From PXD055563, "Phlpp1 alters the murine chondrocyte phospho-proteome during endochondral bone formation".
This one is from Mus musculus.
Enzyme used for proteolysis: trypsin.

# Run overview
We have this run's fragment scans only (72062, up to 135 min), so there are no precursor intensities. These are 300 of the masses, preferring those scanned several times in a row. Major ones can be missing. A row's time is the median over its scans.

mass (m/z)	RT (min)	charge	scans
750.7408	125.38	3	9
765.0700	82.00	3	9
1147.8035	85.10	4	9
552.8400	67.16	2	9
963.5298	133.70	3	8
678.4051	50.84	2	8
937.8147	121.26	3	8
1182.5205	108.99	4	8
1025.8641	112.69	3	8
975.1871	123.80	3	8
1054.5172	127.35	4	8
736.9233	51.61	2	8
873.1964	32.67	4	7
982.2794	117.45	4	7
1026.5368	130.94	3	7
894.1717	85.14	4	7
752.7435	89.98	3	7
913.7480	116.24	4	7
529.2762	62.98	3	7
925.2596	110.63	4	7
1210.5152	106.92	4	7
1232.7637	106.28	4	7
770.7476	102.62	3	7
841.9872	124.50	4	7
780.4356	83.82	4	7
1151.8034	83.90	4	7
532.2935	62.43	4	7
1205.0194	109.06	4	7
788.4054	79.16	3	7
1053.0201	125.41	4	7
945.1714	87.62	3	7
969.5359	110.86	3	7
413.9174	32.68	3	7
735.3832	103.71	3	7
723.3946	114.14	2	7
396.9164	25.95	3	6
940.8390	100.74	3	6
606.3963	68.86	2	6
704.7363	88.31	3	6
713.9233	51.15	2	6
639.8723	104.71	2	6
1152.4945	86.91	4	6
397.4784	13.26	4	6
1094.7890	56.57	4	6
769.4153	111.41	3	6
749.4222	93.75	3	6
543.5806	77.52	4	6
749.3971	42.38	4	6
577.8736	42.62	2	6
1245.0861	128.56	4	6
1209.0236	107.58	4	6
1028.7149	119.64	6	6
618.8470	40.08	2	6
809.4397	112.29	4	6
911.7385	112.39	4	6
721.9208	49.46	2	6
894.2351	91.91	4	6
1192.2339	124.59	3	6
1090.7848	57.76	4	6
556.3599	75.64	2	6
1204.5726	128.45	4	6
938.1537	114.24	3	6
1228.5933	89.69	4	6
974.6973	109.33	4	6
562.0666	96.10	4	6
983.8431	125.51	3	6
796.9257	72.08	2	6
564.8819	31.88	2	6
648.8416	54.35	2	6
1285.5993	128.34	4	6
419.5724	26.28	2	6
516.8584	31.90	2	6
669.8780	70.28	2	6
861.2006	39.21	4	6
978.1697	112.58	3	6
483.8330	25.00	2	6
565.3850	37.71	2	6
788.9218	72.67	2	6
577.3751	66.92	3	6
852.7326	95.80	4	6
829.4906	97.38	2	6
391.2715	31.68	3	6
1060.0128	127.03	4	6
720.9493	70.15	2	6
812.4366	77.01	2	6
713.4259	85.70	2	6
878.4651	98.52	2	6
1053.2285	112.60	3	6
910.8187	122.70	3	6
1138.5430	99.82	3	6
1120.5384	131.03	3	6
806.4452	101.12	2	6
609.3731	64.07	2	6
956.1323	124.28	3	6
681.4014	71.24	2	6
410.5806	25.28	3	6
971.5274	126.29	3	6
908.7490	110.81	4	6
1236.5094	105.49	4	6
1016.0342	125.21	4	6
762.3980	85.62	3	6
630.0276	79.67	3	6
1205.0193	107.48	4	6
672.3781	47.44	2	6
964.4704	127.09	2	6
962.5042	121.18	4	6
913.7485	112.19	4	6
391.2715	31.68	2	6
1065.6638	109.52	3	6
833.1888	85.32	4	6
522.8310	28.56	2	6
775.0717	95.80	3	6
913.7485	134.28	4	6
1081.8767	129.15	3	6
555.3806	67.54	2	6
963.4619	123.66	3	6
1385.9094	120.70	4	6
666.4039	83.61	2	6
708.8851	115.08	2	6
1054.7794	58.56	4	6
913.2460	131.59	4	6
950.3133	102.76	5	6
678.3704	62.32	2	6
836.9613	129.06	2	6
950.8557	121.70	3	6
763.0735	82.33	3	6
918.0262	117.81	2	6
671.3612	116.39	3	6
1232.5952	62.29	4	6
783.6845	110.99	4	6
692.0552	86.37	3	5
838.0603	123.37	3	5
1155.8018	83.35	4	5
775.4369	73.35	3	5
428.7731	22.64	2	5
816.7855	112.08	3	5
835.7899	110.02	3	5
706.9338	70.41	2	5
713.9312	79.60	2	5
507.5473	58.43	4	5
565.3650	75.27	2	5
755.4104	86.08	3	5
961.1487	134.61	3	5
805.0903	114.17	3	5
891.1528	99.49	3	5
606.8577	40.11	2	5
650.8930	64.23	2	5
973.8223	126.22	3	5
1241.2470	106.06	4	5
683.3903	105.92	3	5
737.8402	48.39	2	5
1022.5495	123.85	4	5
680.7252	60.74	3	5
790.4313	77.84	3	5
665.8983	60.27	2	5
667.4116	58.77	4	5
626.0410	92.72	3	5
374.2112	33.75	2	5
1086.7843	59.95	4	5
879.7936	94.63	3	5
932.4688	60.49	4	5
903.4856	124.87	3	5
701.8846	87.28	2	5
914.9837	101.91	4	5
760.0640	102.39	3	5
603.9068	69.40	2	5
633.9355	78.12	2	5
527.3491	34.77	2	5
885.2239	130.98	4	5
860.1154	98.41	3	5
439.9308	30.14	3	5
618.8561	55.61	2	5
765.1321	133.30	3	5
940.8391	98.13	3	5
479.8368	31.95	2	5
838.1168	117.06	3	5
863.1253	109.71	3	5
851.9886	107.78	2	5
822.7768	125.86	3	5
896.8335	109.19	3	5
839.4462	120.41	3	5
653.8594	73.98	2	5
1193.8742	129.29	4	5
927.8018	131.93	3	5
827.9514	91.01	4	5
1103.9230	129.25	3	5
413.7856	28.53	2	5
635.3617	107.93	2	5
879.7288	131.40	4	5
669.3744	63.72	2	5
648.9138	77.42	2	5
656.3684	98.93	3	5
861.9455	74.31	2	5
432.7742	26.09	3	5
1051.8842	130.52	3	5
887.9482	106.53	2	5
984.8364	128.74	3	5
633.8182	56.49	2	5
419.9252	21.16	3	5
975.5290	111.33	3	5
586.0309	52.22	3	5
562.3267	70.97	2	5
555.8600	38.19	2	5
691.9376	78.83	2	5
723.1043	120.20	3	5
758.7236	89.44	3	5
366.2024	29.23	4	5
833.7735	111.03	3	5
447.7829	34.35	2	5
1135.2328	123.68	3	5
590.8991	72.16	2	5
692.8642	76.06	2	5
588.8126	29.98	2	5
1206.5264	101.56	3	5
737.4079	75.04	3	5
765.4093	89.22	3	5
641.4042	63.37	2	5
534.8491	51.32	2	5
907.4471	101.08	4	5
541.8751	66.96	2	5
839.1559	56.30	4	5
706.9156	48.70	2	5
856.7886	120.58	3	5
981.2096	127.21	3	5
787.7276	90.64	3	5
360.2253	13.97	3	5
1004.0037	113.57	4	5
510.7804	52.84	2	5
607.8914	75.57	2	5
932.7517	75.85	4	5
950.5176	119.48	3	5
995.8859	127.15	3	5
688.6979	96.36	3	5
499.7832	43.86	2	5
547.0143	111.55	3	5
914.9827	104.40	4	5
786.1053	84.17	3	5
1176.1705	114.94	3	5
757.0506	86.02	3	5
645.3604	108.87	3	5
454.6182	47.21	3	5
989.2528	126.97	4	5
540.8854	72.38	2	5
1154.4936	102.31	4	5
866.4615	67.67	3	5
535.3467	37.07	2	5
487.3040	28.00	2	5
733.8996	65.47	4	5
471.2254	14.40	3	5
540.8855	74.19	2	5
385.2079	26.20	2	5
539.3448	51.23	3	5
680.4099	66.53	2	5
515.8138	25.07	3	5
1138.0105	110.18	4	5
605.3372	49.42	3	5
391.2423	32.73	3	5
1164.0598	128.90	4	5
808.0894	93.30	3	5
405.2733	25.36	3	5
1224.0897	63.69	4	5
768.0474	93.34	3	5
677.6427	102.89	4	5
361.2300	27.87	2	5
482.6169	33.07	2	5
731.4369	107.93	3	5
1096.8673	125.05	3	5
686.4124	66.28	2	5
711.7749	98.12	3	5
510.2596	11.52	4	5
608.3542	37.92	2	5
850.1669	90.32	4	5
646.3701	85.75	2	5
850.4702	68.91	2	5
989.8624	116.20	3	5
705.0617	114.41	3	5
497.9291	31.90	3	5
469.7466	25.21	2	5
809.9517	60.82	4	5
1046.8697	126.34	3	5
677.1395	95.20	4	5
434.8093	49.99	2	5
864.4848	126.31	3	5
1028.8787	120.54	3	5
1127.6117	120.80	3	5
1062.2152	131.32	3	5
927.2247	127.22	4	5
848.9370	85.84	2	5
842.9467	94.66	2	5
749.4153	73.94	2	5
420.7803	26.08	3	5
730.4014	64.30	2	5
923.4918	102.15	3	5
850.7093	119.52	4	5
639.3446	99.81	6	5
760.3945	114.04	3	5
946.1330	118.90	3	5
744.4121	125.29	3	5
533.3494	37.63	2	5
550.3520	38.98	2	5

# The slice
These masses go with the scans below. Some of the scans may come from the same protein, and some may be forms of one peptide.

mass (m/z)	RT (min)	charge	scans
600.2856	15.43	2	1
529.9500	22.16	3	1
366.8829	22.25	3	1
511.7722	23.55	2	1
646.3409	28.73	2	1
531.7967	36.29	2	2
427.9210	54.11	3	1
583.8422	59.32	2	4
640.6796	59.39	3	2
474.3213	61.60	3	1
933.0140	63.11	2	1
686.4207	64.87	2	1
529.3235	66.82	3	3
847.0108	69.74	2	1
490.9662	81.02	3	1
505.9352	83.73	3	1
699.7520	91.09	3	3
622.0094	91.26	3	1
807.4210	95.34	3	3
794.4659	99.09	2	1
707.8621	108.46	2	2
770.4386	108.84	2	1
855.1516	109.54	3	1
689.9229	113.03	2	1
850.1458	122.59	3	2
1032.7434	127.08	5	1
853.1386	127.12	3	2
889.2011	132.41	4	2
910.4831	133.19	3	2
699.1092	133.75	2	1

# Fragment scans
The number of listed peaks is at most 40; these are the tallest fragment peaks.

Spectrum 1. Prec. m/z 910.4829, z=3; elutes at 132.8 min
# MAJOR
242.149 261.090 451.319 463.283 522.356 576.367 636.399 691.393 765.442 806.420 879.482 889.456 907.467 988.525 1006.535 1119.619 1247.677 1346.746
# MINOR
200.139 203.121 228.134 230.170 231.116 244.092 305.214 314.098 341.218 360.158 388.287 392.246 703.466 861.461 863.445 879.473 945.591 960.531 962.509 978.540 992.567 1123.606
Sequences that fit:
#1 (+304.21)-SALDDTVLQVMEMINENAK(+304.21) (99%)
Peak assignments: 451.319: y1; 522.356: y2; 636.399: y3; 765.442: y4; 879.482: y5; 992.567: y6; 1123.606: y7; 962.509: y14^2+; 392.246: b1; 463.283: b2; 576.367: b3; 691.393: b4; 806.420: b5; 907.467: b6; 1006.535: b7; 1119.619: b8; 1247.677: b9; 1346.746: b10; 889.456: b6-18; 988.525: b7-18; 879.473: a6; 978.540: a7; 200.139: int. QV-28; 203.121: int. VM-28; 228.134: int. QV; 231.116: int. VM; 242.149: int. LQ; 244.092: int. NE; 261.090: int. ME; 341.218: int. VLQ; 360.158: int. VME; 305.214: intact tag

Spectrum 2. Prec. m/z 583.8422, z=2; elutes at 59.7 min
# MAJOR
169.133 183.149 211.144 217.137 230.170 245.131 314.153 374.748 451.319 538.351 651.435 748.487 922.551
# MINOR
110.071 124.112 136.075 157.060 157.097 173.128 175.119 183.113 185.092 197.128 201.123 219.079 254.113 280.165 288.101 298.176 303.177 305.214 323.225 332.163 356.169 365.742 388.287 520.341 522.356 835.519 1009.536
Sequences that fit:
#1 IMSSPLSK(+304.21) (99%)
Peak assignments: 451.319: y1; 538.351: y2; 651.435: y3; 748.487: y4; 374.748: y4^2+; 835.519: y5; 922.551: y6; 245.131: b2; 332.163: b3; 520.341: y2-18; 365.742: y4-18^2+; 314.153: b3-18; 217.137: a2; 157.097: int. SP-28; 173.128: int. LS-28; 183.113: int. LS-18; 183.149: int. PL-28; 185.092: int. SP; 201.123: int. LS; 211.144: int. PL; 219.079: int. MS; 280.165: int. SPL-18; 298.176: int. SPL; 305.214: intact tag

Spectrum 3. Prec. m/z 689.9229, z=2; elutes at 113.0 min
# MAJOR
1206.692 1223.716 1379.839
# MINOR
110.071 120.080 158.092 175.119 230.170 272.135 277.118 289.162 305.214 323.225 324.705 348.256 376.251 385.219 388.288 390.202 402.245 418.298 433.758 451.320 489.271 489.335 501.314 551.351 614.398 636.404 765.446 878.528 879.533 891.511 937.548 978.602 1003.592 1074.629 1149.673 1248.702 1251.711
Sequences that fit:
#1 (+304.21)-AIFEIVLNR (99%)
Peak assignments: 175.119: y1; 289.162: y2; 402.245: y3; 501.314: y4; 614.398: y5; 1003.592: y8; 376.251: b1; 489.335: b2; 636.404: b3; 765.446: b4; 878.528: b5; 158.092: y1-17; 272.135: y2-17; 385.219: y3-17; 348.256: a1; 390.202: int. IFE; 489.271: int. FEIV; 120.080: immonium F; 305.214: intact tag

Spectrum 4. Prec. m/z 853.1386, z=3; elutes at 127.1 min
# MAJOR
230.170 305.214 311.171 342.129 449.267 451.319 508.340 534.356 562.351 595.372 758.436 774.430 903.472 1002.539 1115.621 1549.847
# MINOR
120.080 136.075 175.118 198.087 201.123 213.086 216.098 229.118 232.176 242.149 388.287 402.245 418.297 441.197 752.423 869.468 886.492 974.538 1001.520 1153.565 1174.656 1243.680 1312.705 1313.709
Sequences that fit:
#1 (+304.21)-SGIPDEVLQSILDQYSGK(+304.21) (99%)
Peak assignments: 451.319: y1; 508.340: y2; 595.372: y3; 758.436: y4; 886.492: y5; 1001.520: y6; 449.267: b2; 562.351: b3; 774.430: b5; 903.472: b6; 1002.539: b7; 1115.621: b8; 1243.680: b9; 869.468: y5-17; 1312.705: b10-18; 534.356: a3; 198.087: int. QS-18; 201.123: int. SI; 213.086: int. PD; 216.098: int. QS; 229.118: int. EV; 242.149: int. LQ; 342.129: int. PDE; 441.197: int. PDEV; 136.075: immonium Y; 305.214: intact tag

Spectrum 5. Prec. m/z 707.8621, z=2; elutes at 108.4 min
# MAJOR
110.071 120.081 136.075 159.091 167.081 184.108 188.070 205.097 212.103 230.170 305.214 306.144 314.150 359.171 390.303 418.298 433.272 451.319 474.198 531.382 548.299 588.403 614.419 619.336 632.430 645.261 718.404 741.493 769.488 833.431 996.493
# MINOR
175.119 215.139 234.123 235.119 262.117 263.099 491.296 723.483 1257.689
Sequences that fit:
#1 (+304.21)-QDAVDYLTW (99%)
Peak assignments: 205.097: y1; 306.144: y2; 433.272: b1; 548.299: b2; 619.336: b3; 718.404: b4; 833.431: b5; 996.493: b6; 136.075: immonium Y; 159.091: immonium W; 305.214: intact tag

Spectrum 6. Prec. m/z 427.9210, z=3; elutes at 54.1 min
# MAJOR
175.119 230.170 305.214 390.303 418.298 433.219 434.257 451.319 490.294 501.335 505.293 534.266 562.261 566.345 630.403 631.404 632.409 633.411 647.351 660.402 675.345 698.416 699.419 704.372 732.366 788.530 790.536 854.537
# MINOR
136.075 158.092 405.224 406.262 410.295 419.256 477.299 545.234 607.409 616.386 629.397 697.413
Sequences that fit:
#1 RFEELGVK(+304.21) (99%)
Peak assignments: 451.319: y1; 607.409: y3; 433.219: b3; 562.261: b4; 675.345: b5; 732.366: b6; 545.234: b4-17; 405.224: a3; 534.266: a4; 647.351: a5; 704.372: a6; 305.214: intact tag

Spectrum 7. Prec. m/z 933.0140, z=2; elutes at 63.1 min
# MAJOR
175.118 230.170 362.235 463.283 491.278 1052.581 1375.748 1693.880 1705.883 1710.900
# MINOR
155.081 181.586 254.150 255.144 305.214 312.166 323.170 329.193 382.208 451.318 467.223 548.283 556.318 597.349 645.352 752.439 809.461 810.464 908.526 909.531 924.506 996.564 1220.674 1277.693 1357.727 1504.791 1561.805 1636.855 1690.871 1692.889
Sequences that fit:
#1 (+304.21)-GEPGPAGSVGPVGAVGPR (99%)
Peak assignments: 175.118: y1; 329.193: y3; 556.318: y6; 752.439: y8; 809.461: y9; 908.526: y10; 1052.581: y12; 1220.674: y14; 1277.693: y15; 362.235: b1; 491.278: b2; 645.352: b4; 255.144: y2-17; 312.166: y3-17; 1357.727: y16-17; 463.283: a2; 924.506: prec-17^2+; 254.150: int. VGP; 323.170: int. PGPA; 467.223: int. PGPAGS; 305.214: intact tag; 810.464: y9 isotope

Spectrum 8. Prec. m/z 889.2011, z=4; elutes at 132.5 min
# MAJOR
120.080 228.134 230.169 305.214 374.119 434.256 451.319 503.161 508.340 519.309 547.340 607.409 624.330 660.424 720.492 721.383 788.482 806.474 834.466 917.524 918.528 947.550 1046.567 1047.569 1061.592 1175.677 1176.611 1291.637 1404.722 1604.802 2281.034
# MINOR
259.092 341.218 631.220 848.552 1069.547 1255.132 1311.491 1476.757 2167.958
Sequences that fit:
#1 (+304.21)-GFDPLLNLVLDGTMEYMRDPDDQYK(+304.21) (90%)
Peak assignments: 451.319: y1; 1069.547: y6; 2167.958: y15; 2281.034: y16; 624.330: b3; 721.383: b4; 834.466: b5; 947.550: b6; 1061.592: b7; 1291.637: b20^2+; 1176.611: b18-18^2+; 806.474: a5; 228.134: int. LN; 341.218: int. LLN; 120.080: immonium F; 305.214: intact tag

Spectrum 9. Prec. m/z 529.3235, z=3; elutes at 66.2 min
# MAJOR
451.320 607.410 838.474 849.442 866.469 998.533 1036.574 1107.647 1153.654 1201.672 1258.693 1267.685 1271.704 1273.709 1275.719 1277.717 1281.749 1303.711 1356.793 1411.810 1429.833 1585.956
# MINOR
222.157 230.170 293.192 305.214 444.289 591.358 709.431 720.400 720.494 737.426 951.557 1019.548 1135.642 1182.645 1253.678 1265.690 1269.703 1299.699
Against scan 6, the neutral mass is about 304.21 Da heavier. The peaks in common include scan 6's y1 and y3. Moved by the same mass: that scan's b3 to 737.426, b4 to 866.469, b6 to 1036.574.
Sequences that fit:
#1 (+304.21)-RFEELGVK(+304.21) (99%)
Peak assignments: 451.320: y1; 607.410: y3; 720.494: y4; 737.426: b3; 866.469: b4; 1036.574: b6; 1135.642: b7; 591.358: b2-17; 720.400: b3-17; 849.442: b4-17; 1019.548: b6-17; 709.431: a3; 838.474: a4; 1107.647: a7; 1585.956: prec; 305.214: intact tag

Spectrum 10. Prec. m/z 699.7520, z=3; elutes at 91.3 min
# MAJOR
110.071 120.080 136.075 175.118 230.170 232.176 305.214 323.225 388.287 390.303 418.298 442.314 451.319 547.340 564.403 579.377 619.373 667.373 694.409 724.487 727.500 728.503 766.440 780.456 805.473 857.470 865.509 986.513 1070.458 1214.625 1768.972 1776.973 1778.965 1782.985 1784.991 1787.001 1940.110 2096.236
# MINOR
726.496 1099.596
Sequences that fit:
#1 (+304.21)-IEFYELDK(+304.21)K(+304.21) (99%)
Peak assignments: 451.319: y1; 442.314: y2^2+; 418.298: b1; 547.340: b2; 694.409: b3; 857.470: b4; 986.513: b5; 1099.596: b6; 1214.625: b7; 390.303: a1; 120.080: immonium F; 136.075: immonium Y; 305.214: intact tag

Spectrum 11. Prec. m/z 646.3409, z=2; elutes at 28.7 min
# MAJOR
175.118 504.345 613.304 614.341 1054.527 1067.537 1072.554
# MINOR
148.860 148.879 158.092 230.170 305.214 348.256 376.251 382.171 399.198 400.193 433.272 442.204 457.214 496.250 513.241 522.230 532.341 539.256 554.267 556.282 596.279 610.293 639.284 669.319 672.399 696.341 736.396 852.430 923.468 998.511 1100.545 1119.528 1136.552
Sequences that fit:
#1 (+304.21)-AGVM(+15.99)GPP(+15.99)GNR (70%)
Peak assignments: 175.118: y1; 556.282: y5; 613.304: y6; 376.251: b1; 433.272: b2; 532.341: b3; 736.396: b5; 158.092: y1-17; 442.204: y4-17; 539.256: y5-17; 596.279: y6-17; 696.341: y7-64; 852.430: y9-64; 672.399: b5-64; 348.256: a1; 504.345: a3; 614.341: prec-64^2+; 382.171: int. PP(+15.99)GN; 305.214: intact tag

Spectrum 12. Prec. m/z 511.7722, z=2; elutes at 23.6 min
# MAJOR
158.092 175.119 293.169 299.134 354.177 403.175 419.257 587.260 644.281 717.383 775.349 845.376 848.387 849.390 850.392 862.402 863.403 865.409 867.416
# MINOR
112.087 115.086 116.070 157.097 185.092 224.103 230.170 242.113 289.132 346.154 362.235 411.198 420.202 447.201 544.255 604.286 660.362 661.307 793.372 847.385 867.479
Sequences that fit:
#1 (+304.21)-GGPSGGMR (99%)
Peak assignments: 175.119: y1; 420.202: y4; 604.286: y6; 661.307: y7; 362.235: b1; 419.257: b2; 660.362: b5; 717.383: b6; 158.092: y1-17; 289.132: y2-17; 346.154: y3-17; 403.175: y4-17; 587.260: y6-17; 644.281: y7-17; 224.103: int. GPS-18; 242.113: int. GPS; 299.134: int. GPSG; 112.087: immonium R-17

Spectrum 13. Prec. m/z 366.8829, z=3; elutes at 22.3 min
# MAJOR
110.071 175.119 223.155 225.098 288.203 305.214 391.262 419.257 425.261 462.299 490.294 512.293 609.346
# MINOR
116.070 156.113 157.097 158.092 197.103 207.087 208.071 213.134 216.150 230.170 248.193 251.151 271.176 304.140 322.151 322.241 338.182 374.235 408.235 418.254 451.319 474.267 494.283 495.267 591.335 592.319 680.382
Sequences that fit:
#1 (+304.21)-NAPSHIR (99%)
Peak assignments: 175.119: y1; 288.203: y2; 425.261: y3; 213.134: y3^2+; 512.293: y4; 609.346: y5; 680.382: y6; 419.257: b1; 490.294: b2; 158.092: y1-17; 271.176: y2-17; 408.235: y3-17; 494.283: y4-18; 495.267: y4-17; 591.335: y5-18; 592.319: y5-17; 391.262: a1; 462.299: a2; 197.103: int. SH-28; 207.087: int. SH-18; 223.155: int. HI-28; 225.098: int. SH; 251.151: int. HI; 304.140: int. PSH-18; 322.151: int. PSH; 338.182: int. SHI; 110.071: immonium H; 305.214: intact tag

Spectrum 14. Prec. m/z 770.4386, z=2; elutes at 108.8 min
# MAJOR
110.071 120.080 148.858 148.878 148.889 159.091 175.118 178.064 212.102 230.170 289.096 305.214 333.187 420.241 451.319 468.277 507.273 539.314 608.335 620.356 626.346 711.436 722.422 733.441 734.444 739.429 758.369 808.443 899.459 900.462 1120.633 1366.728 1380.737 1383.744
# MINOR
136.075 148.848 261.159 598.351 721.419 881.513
Sequences that fit:
#1 (+304.21)-DSLIFLVDASR (99%)
Peak assignments: 175.118: y1; 333.187: y3; 1120.633: y10; 420.241: b1; 507.273: b2; 620.356: b3; 733.441: b4; 120.080: immonium F; 305.214: intact tag

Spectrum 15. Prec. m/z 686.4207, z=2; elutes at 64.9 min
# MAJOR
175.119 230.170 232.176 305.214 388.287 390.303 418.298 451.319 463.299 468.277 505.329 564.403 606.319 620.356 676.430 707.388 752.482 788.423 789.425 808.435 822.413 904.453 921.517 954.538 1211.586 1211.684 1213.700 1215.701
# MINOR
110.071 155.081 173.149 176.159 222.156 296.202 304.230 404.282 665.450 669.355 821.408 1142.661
Sequences that fit:
#1 (+304.21)-LSDSTLK(+304.21) (99%)
Peak assignments: 451.319: y1; 564.403: y2; 665.450: y3; 752.482: y4; 954.538: y6; 418.298: b1; 505.329: b2; 620.356: b3; 707.388: b4; 808.435: b5; 921.517: b6; 390.303: a1; 305.214: intact tag

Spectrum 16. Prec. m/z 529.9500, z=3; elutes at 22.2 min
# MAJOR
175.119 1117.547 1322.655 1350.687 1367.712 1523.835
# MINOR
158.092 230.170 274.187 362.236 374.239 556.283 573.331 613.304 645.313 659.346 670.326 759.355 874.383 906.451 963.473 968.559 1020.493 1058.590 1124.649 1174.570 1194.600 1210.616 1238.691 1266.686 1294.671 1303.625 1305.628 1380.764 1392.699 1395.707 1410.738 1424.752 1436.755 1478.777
Sequences that fit:
#1 (+304.21)-GPGGPR(+28.03)GGPSGGM(+15.99)R (25%)
#2 (+304.21)-GPGGPR(+28.03)GGP(+15.99)SGGMR (10%)
Peak assignments, taking the likeliest candidate: 175.119: y1; 362.236: b1; 573.331: b4; 968.559: b8; 1266.686: b12; 158.092: y1-17; 556.283: y6-64; 613.304: y7-64; 670.326: y8-64; 1395.707: b13-18; 1238.691: a12

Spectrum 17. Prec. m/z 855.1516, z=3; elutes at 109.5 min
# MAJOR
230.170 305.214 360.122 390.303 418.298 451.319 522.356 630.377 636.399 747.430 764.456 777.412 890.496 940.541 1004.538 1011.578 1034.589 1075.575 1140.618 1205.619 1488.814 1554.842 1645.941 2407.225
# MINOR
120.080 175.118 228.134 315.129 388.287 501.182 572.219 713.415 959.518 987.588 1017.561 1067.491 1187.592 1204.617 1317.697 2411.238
Sequences that fit:
#1 (+304.21)-LPDM(+15.99)LNAEIVLGNVQNAK(+304.21) (99%)
Peak assignments: 451.319: y1; 522.356: y2; 636.399: y3; 764.456: y4; 1034.589: y7; 418.298: b1; 630.377: b3; 777.412: b4; 890.496: b5; 1004.538: b6; 1075.575: b7; 1204.617: b8; 1317.697: b9; 747.430: y4-17; 1017.561: y7-17; 713.415: b4-64; 940.541: b6-64; 1011.578: b7-64; 1140.618: b8-64; 1187.592: b8-17; 390.303: a1; 228.134: int. LN; 315.129: int. NAE; 360.122: int. PDM(+15.99); 305.214: intact tag

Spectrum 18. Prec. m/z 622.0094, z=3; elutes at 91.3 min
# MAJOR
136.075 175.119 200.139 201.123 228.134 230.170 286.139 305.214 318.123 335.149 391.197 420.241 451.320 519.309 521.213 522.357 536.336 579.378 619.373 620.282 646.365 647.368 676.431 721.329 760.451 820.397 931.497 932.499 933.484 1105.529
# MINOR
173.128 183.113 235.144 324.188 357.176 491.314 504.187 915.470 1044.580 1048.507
Sequences that fit:
#1 NIYVLQDLDNPGAK(+304.21) (90%)
Peak assignments: 451.320: y1; 522.357: y2; 579.378: y3; 676.431: y4; 228.134: b2; 391.197: b3; 200.139: a2; 357.176: int. LQD; 136.075: immonium Y; 305.214: intact tag

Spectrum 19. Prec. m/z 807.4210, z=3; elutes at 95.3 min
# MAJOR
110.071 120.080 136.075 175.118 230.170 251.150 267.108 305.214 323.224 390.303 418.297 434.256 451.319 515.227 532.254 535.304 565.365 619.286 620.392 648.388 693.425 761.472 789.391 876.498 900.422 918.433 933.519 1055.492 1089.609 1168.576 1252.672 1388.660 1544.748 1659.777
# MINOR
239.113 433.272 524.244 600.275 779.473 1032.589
Sequences that fit:
#1 (+304.21)-ETLLN(+0.98)GVGYLHEGLSPMER (99%)
Peak assignments: 175.118: y1; 532.254: y4; 619.286: y5; 789.391: y7; 918.433: y8; 1055.492: y9; 1168.576: y10; 1388.660: y12; 1544.748: y14; 1659.777: y15; 434.256: b1; 535.304: b2; 648.388: b3; 761.472: b4; 876.498: b5; 933.519: b6; 1032.589: b7; 1089.609: b8; 1252.672: b9; 515.227: y4-17; 900.422: y8-18; 620.392: a3; 239.113: int. HE-28; 251.150: int. LH; 267.108: int. HE; 110.071: immonium H; 136.075: immonium Y; 305.214: intact tag

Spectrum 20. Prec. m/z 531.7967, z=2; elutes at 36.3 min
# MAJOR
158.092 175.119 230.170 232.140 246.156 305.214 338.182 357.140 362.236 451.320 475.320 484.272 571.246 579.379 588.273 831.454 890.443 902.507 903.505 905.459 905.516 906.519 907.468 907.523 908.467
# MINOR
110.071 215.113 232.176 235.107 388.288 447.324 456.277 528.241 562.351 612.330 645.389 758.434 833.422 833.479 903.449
Sequences that fit:
#1 (+304.21)-GLP(+15.99)GADGR (75%)
Peak assignments: 175.119: y1; 232.140: y2; 588.273: y6; 362.236: b1; 475.320: b2; 645.389: b4; 831.454: b6; 158.092: y1-17; 215.113: y2-17; 571.246: y6-17; 447.324: a2; 357.140: int. P(+15.99)GAD; 305.214: intact tag

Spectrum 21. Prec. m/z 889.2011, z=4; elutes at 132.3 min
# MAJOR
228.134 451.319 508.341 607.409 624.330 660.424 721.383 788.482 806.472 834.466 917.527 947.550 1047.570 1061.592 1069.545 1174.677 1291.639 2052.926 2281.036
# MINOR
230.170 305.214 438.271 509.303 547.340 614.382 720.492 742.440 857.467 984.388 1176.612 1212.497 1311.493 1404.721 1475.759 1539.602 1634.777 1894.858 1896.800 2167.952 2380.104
Same precursor as scan 8 and at about the same time. The peaks in common include that scan's b5, b6, b7, b20^2+, y1, y6, y15 and y16.
Sequences that fit:
#1 (+304.21)-GFDPLLNLVLDGTMEYMRDPDDQYK(+304.21) (99%)
Peak assignments: 451.319: y1; 614.382: y2; 742.440: y3; 857.467: y4; 1069.545: y6; 1634.777: y10; 1894.858: y12; 2052.926: y14; 2167.952: y15; 2281.036: y16; 2380.104: y17; 509.303: b2; 624.330: b3; 721.383: b4; 834.466: b5; 947.550: b6; 1061.592: b7; 1174.677: b8; 1291.639: b20^2+; 1176.612: b18-18^2+; 806.472: a5; 228.134: int. LN; 438.271: int. PLLN; 305.214: intact tag

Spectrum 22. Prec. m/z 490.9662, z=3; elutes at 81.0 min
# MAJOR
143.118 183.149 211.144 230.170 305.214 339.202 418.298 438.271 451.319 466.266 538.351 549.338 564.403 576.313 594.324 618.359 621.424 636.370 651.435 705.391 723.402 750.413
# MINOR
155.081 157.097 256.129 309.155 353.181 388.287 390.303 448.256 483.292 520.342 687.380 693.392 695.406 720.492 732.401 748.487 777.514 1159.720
Against scan 2, the neutral mass is about 304.21 Da heavier. The peaks in common include that scan's y1, y2, y3 and y4. Shifted by that mass: scan 2's b2 to 549.338, b3 to 636.370.
Sequences that fit:
#1 (+304.21)-IMSSPLSK(+304.21) (99%)
Peak assignments: 451.319: y1; 538.351: y2; 651.435: y3; 748.487: y4; 418.298: b1; 549.338: b2; 636.370: b3; 723.402: b4; 520.342: y2-18; 618.359: b3-18; 705.391: b4-18; 390.303: a1; 695.406: a4; 183.149: int. PL-28; 211.144: int. PL; 305.214: intact tag

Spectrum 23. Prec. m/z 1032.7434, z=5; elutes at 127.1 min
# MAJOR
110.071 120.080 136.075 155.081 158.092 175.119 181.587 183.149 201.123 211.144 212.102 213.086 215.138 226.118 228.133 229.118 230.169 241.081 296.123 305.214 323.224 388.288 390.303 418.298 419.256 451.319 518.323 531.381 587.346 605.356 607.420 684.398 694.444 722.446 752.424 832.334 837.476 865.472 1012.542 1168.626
Sequences that fit:
#1 (+304.21)-NVSPYFVALVPQEEELDDQNIQVTPGGFQLVFLPYADDK(+304.21)R (90%)
Peak assignments: 175.119: y1; 607.420: y2; 722.446: y3; 837.476: y4; 1168.626: y7; 419.256: b1; 518.323: b2; 605.356: b3; 865.472: b5; 1012.542: b6; 158.092: y1-17; 587.346: b3-18; 684.398: b4-18; 155.081: int. PG; 183.149: int. LP-28; 201.123: int. VT; 211.144: int. LP; 212.102: int. PGG; 226.118: int. PQ; 228.133: int. NI; 229.118: int. LD; 120.080: immonium F; 136.075: immonium Y; 305.214: intact tag

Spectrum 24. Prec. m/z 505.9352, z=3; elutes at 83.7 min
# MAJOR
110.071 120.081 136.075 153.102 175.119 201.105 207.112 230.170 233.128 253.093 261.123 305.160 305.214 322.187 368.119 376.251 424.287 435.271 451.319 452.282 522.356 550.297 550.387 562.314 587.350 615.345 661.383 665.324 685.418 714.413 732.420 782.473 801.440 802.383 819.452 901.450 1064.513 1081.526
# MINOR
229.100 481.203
Sequences that fit:
#1 (+304.21)-FYVHN(+0.98)DIFR (99%)
Peak assignments: 175.119: y1; 322.187: y2; 435.271: y3; 550.297: y4; 665.324: y5; 802.383: y6; 901.450: y7; 1064.513: y8; 452.282: b1; 615.345: b2; 714.413: b3; 1081.526: b6; 305.160: y2-17; 424.287: a1; 587.350: a2; 253.093: int. HN(+0.98); 368.119: int. HN(+0.98)D; 481.203: int. HN(+0.98)DI; 110.071: immonium H; 120.081: immonium F; 136.075: immonium Y; 305.214: intact tag

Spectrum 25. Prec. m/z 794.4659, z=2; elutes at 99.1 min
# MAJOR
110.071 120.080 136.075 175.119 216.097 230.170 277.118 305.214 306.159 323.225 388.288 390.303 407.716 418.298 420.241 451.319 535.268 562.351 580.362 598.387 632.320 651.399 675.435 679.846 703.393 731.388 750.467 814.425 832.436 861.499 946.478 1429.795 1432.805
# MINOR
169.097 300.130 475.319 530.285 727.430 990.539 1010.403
Sequences that fit:
#1 (+304.21)-LGSLADEFK(+304.21) (99%)
Peak assignments: 451.319: y1; 598.387: y2; 727.430: y3; 418.298: b1; 475.319: b2; 562.351: b3; 675.435: b4; 861.499: b6; 990.539: b7; 390.303: a1; 120.080: immonium F; 305.214: intact tag
Likely also present: (+304.21)-DDPVTNLNNAFEVAEK(+304.21), 3+, precursor 795.42. Ions: 535.268: b2; 580.362: y2; 632.320: b3; 651.399: y3; 731.388: b4; 750.467: y4; 832.436: b5; 946.478: b6

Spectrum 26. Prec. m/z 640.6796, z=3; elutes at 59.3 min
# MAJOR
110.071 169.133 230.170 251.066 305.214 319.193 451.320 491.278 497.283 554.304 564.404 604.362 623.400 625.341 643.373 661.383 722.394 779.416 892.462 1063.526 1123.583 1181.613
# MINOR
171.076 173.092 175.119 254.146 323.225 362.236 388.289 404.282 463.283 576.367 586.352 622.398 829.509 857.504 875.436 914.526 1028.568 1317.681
Sequences that fit:
#1 (+304.21)-GELGPVGNP(+15.99)GPAGPAGPR (90%)
Peak assignments: 175.119: y1; 497.283: y5; 554.304: y6; 625.341: y7; 722.394: y8; 779.416: y9; 892.462: y10; 1063.526: y12; 362.236: b1; 491.278: b2; 604.362: b3; 661.383: b4; 857.504: b6; 914.526: b7; 1028.568: b8; 875.436: y10-17; 586.352: b3-18; 643.373: b4-18; 1181.613: b10-17; 463.283: a2; 576.367: a3; 829.509: a6; 171.076: int. P(+15.99)G; 305.214: intact tag

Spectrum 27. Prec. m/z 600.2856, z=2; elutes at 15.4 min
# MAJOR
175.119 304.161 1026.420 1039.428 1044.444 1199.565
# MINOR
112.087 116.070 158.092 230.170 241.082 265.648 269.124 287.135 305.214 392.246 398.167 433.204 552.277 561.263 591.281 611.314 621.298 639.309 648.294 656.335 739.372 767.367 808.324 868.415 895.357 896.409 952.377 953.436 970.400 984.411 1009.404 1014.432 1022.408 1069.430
Sequences that fit:
#1 (+304.21)-SC(+57.02)SQEER (99%)
Peak assignments: 175.119: y1; 304.161: y2; 433.204: y3; 561.263: y4; 648.294: y5; 808.324: y6; 392.246: b1; 552.277: b2; 639.309: b3; 767.367: b4; 896.409: b5; 158.092: y1-17; 287.135: y2-17; 621.298: b3-18; 611.314: a3; 739.372: a4; 868.415: a5; 591.281: prec-18^2+; 1199.565: prec; 112.087: immonium R-17; 305.214: intact tag

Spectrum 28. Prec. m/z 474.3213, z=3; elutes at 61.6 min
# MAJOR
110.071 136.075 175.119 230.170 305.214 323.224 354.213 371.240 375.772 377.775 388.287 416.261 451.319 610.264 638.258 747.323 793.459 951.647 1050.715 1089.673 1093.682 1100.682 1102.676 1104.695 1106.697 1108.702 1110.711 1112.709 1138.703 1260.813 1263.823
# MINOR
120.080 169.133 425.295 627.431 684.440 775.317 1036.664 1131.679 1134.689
Sequences that fit:
#1 (+304.21)-K(+304.21)LTVPVR (90%)
Peak assignments: 175.119: y1; 371.240: y3; 684.440: y6; 951.647: b3; 1050.715: b4; 354.213: y3-17; 305.214: intact tag

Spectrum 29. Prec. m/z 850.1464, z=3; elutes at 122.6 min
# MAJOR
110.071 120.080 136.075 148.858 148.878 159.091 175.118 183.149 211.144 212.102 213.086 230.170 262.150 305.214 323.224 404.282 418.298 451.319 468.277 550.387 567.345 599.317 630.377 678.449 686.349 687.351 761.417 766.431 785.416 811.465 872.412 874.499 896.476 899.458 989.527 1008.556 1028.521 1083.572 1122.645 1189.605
Relative to scan 17, the neutral mass is about 15.02 Da lighter. Recurring here: that scan's b1, b3 and y1. Moved by the same mass: that scan's b6 to 989.527, b8 to 1189.605.
Sequences that fit:
#1 (+304.21)-LPDMLN(+0.98)AEIVLGNVQNAK(+304.21) (70%)
Peak assignments: 451.319: y1; 418.298: b1; 630.377: b3; 761.417: b4; 874.499: b5; 989.527: b6; 1189.605: b8; 305.214: intact tag

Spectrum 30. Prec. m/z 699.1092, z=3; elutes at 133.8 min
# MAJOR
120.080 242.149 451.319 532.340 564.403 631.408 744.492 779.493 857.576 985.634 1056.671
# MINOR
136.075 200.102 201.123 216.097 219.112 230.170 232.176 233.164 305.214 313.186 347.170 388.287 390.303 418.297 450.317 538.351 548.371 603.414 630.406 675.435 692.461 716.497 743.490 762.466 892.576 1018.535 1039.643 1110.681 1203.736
Sequences that fit:
#1 (+304.21)-INVLLQAFISQLK(+304.21) (99%)
Peak assignments: 451.319: y1; 564.403: y2; 692.461: y3; 779.493: y4; 892.576: y5; 1039.643: y6; 1110.681: y7; 418.297: b1; 532.340: b2; 631.408: b3; 744.492: b4; 857.576: b5; 985.634: b6; 1056.671: b7; 1203.736: b8; 675.435: y3-17; 762.466: y4-17; 390.303: a1; 603.414: a3; 716.497: a4; 200.102: int. QA; 201.123: int. IS; 216.097: int. SQ; 219.112: int. AF; 242.149: int. LQ; 313.186: int. LQA; 347.170: int. QAF; 120.080: immonium F; 305.214: intact tag

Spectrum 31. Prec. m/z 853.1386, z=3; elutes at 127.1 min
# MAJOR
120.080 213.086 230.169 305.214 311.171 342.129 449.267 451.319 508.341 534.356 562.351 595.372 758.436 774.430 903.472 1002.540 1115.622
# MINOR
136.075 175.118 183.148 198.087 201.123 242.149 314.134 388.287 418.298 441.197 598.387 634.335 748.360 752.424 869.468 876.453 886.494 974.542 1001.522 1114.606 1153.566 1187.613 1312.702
The same precursor as scan 4 and at about the same time. The peaks in common include scan 4's b7, b8, y1, y2, y3, y4, y5 and y6.
Sequences that fit:
#1 (+304.21)-SGIPDEVLQSILDQYSGK(+304.21) (99%)
Peak assignments: 451.319: y1; 508.341: y2; 595.372: y3; 758.436: y4; 886.494: y5; 1001.522: y6; 1114.606: y7; 449.267: b2; 562.351: b3; 774.430: b5; 903.472: b6; 1002.540: b7; 1115.622: b8; 869.468: y5-17; 1312.702: b10-18; 534.356: a3; 974.542: a7; 201.123: int. SI; 213.086: int. PD; 242.149: int. LQ; 342.129: int. PDE; 441.197: int. PDEV; 136.075: immonium Y; 305.214: intact tag

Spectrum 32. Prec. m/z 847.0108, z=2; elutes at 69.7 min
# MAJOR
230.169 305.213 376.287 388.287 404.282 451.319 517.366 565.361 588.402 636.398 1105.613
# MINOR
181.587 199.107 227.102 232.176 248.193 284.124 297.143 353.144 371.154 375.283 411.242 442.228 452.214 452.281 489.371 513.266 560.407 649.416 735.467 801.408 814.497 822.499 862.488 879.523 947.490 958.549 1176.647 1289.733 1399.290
Sequences that fit:
#1 (+304.21)-VLAPEGSVANK(+304.21) (99%)
Peak assignments: 451.319: y1; 565.361: y2; 636.398: y3; 735.467: y4; 822.499: y5; 879.523: y6; 1105.613: y8; 1176.647: y9; 1289.733: y10; 404.282: b1; 517.366: b2; 588.402: b3; 814.497: b5; 958.549: b7; 862.488: y6-17; 376.287: a1; 489.371: a2; 560.407: a3; 199.107: int. PE-28; 227.102: int. PE; 284.124: int. PEG; 371.154: int. PEGS; 305.213: intact tag

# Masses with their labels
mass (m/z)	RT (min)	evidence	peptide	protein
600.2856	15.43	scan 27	(+304.21)-SC(+57.02)SQEER	Pmm2
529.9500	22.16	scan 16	(+304.21)-GPGGPR(+28.03)GGPSGGM(+15.99)R (only a guess)	G3bp1, if the peptide is right
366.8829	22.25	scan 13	(+304.21)-NAPSHIR	Rpl26
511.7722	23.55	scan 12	(+304.21)-GGPSGGMR	G3bp1
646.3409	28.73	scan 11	(+304.21)-AGVM(+15.99)GPP(+15.99)GNR (uncertain)	Col1a2, if the peptide is right
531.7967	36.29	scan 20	(+304.21)-GLP(+15.99)GADGR (uncertain)	Col1a2, if the peptide is right
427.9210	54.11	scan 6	RFEELGVK(+304.21)	Glo1
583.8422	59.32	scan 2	IMSSPLSK(+304.21)	Rpl26
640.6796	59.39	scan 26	(+304.21)-GELGPVGNP(+15.99)GPAGPAGPR	Col1a2
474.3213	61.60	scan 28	(+304.21)-K(+304.21)LTVPVR	Chsy3
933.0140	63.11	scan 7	(+304.21)-GEPGPAGSVGPVGAVGPR	Col1a2
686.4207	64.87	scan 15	(+304.21)-LSDSTLK(+304.21)	Snrnp200
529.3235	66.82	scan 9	(+304.21)-RFEELGVK(+304.21)	Glo1
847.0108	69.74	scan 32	(+304.21)-VLAPEGSVANK(+304.21)	G3bp1
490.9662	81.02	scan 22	(+304.21)-IMSSPLSK(+304.21)	Rpl26
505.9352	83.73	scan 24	(+304.21)-FYVHN(+0.98)DIFR	G3bp1
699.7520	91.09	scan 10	(+304.21)-IEFYELDK(+304.21)K(+304.21)	Pmm2
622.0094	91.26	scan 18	NIYVLQDLDNPGAK(+304.21)	Xrcc6
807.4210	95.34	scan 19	(+304.21)-ETLLN(+0.98)GVGYLHEGLSPMER	Snrnp200
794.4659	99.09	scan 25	(+304.21)-LGSLADEFK(+304.21)	Xrcc6
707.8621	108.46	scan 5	(+304.21)-QDAVDYLTW	Snrnp200
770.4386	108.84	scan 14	(+304.21)-DSLIFLVDASR	Xrcc6
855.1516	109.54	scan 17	(+304.21)-LPDM(+15.99)LNAEIVLGNVQNAK(+304.21)	Snrnp200
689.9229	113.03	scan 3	(+304.21)-AIFEIVLNR	Snrnp200
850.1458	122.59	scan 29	(+304.21)-LPDMLN(+0.98)AEIVLGNVQNAK(+304.21) (uncertain)	Snrnp200, if the peptide is right
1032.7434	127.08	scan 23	(+304.21)-NVSPYFVALVPQEEELDDQNIQVTPGGFQLVFLPYADDK(+304.21)R	Xrcc6
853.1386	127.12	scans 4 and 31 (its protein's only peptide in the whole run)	(+304.21)-SGIPDEVLQSILDQYSGK(+304.21)	Znf281 (rests on one peptide)
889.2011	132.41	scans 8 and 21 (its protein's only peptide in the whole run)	(+304.21)-GFDPLLNLVLDGTMEYMRDPDDQYK(+304.21)	Lsm7 (rests on one peptide)
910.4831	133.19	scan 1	(+304.21)-SALDDTVLQVMEMINENAK(+304.21)	Chsy3
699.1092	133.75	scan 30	(+304.21)-INVLLQAFISQLK(+304.21)	Snrnp200

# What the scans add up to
- Scans 1 and 28: 2 peptides of Chondroitin sulfate synthase 3 (Chsy3, Q5DTK1). These scans cover residues 495-513 and 554-560 of its 884 residues.
- Scans 2, 13 and 22: 2 peptides of Large ribosomal subunit protein uL24 (Rpl26, P61255). These scans cover residues 20-26 and 29-36 of its 145 residues.
- Scans 3, 5, 15, 17, 19 and 30: 6 peptides of U5 small nuclear ribonucleoprotein 200 kDa helicase (Snrnp200, Q6P4T2). These scans cover residues 897-914, 1059-1071, 1094-1102, 1604-1629 and 1749-1757 of its 2136 residues. Scan 29 may belong here too.
- Scans 7 and 26: 2 peptides of Collagen alpha-2(I) chain (Col1a2, Q01149). These scans cover residues 271-288 and 985-1002 of its 1372 residues. Scans 11 and 20 may belong here too.
- Scans 10 and 27: 2 peptides of Phosphomannomutase 2 (Pmm2, Q9Z2M7). These scans cover residues 131-146 of its 242 residues.
- Scans 12, 24 and 32: 3 peptides of Ras GTPase-activating protein-binding protein 1 (G3bp1, P97855). These scans cover residues 113-132 and 434-441 of its 465 residues. Scan 16 may belong here too.
- Scans 14, 18, 23 and 25: 4 peptides of X-ray repair cross-complementing protein 6 (Xrcc6, P23475). These scans cover residues 34-44, 99-112, 403-442 and 516-524 of its 608 residues.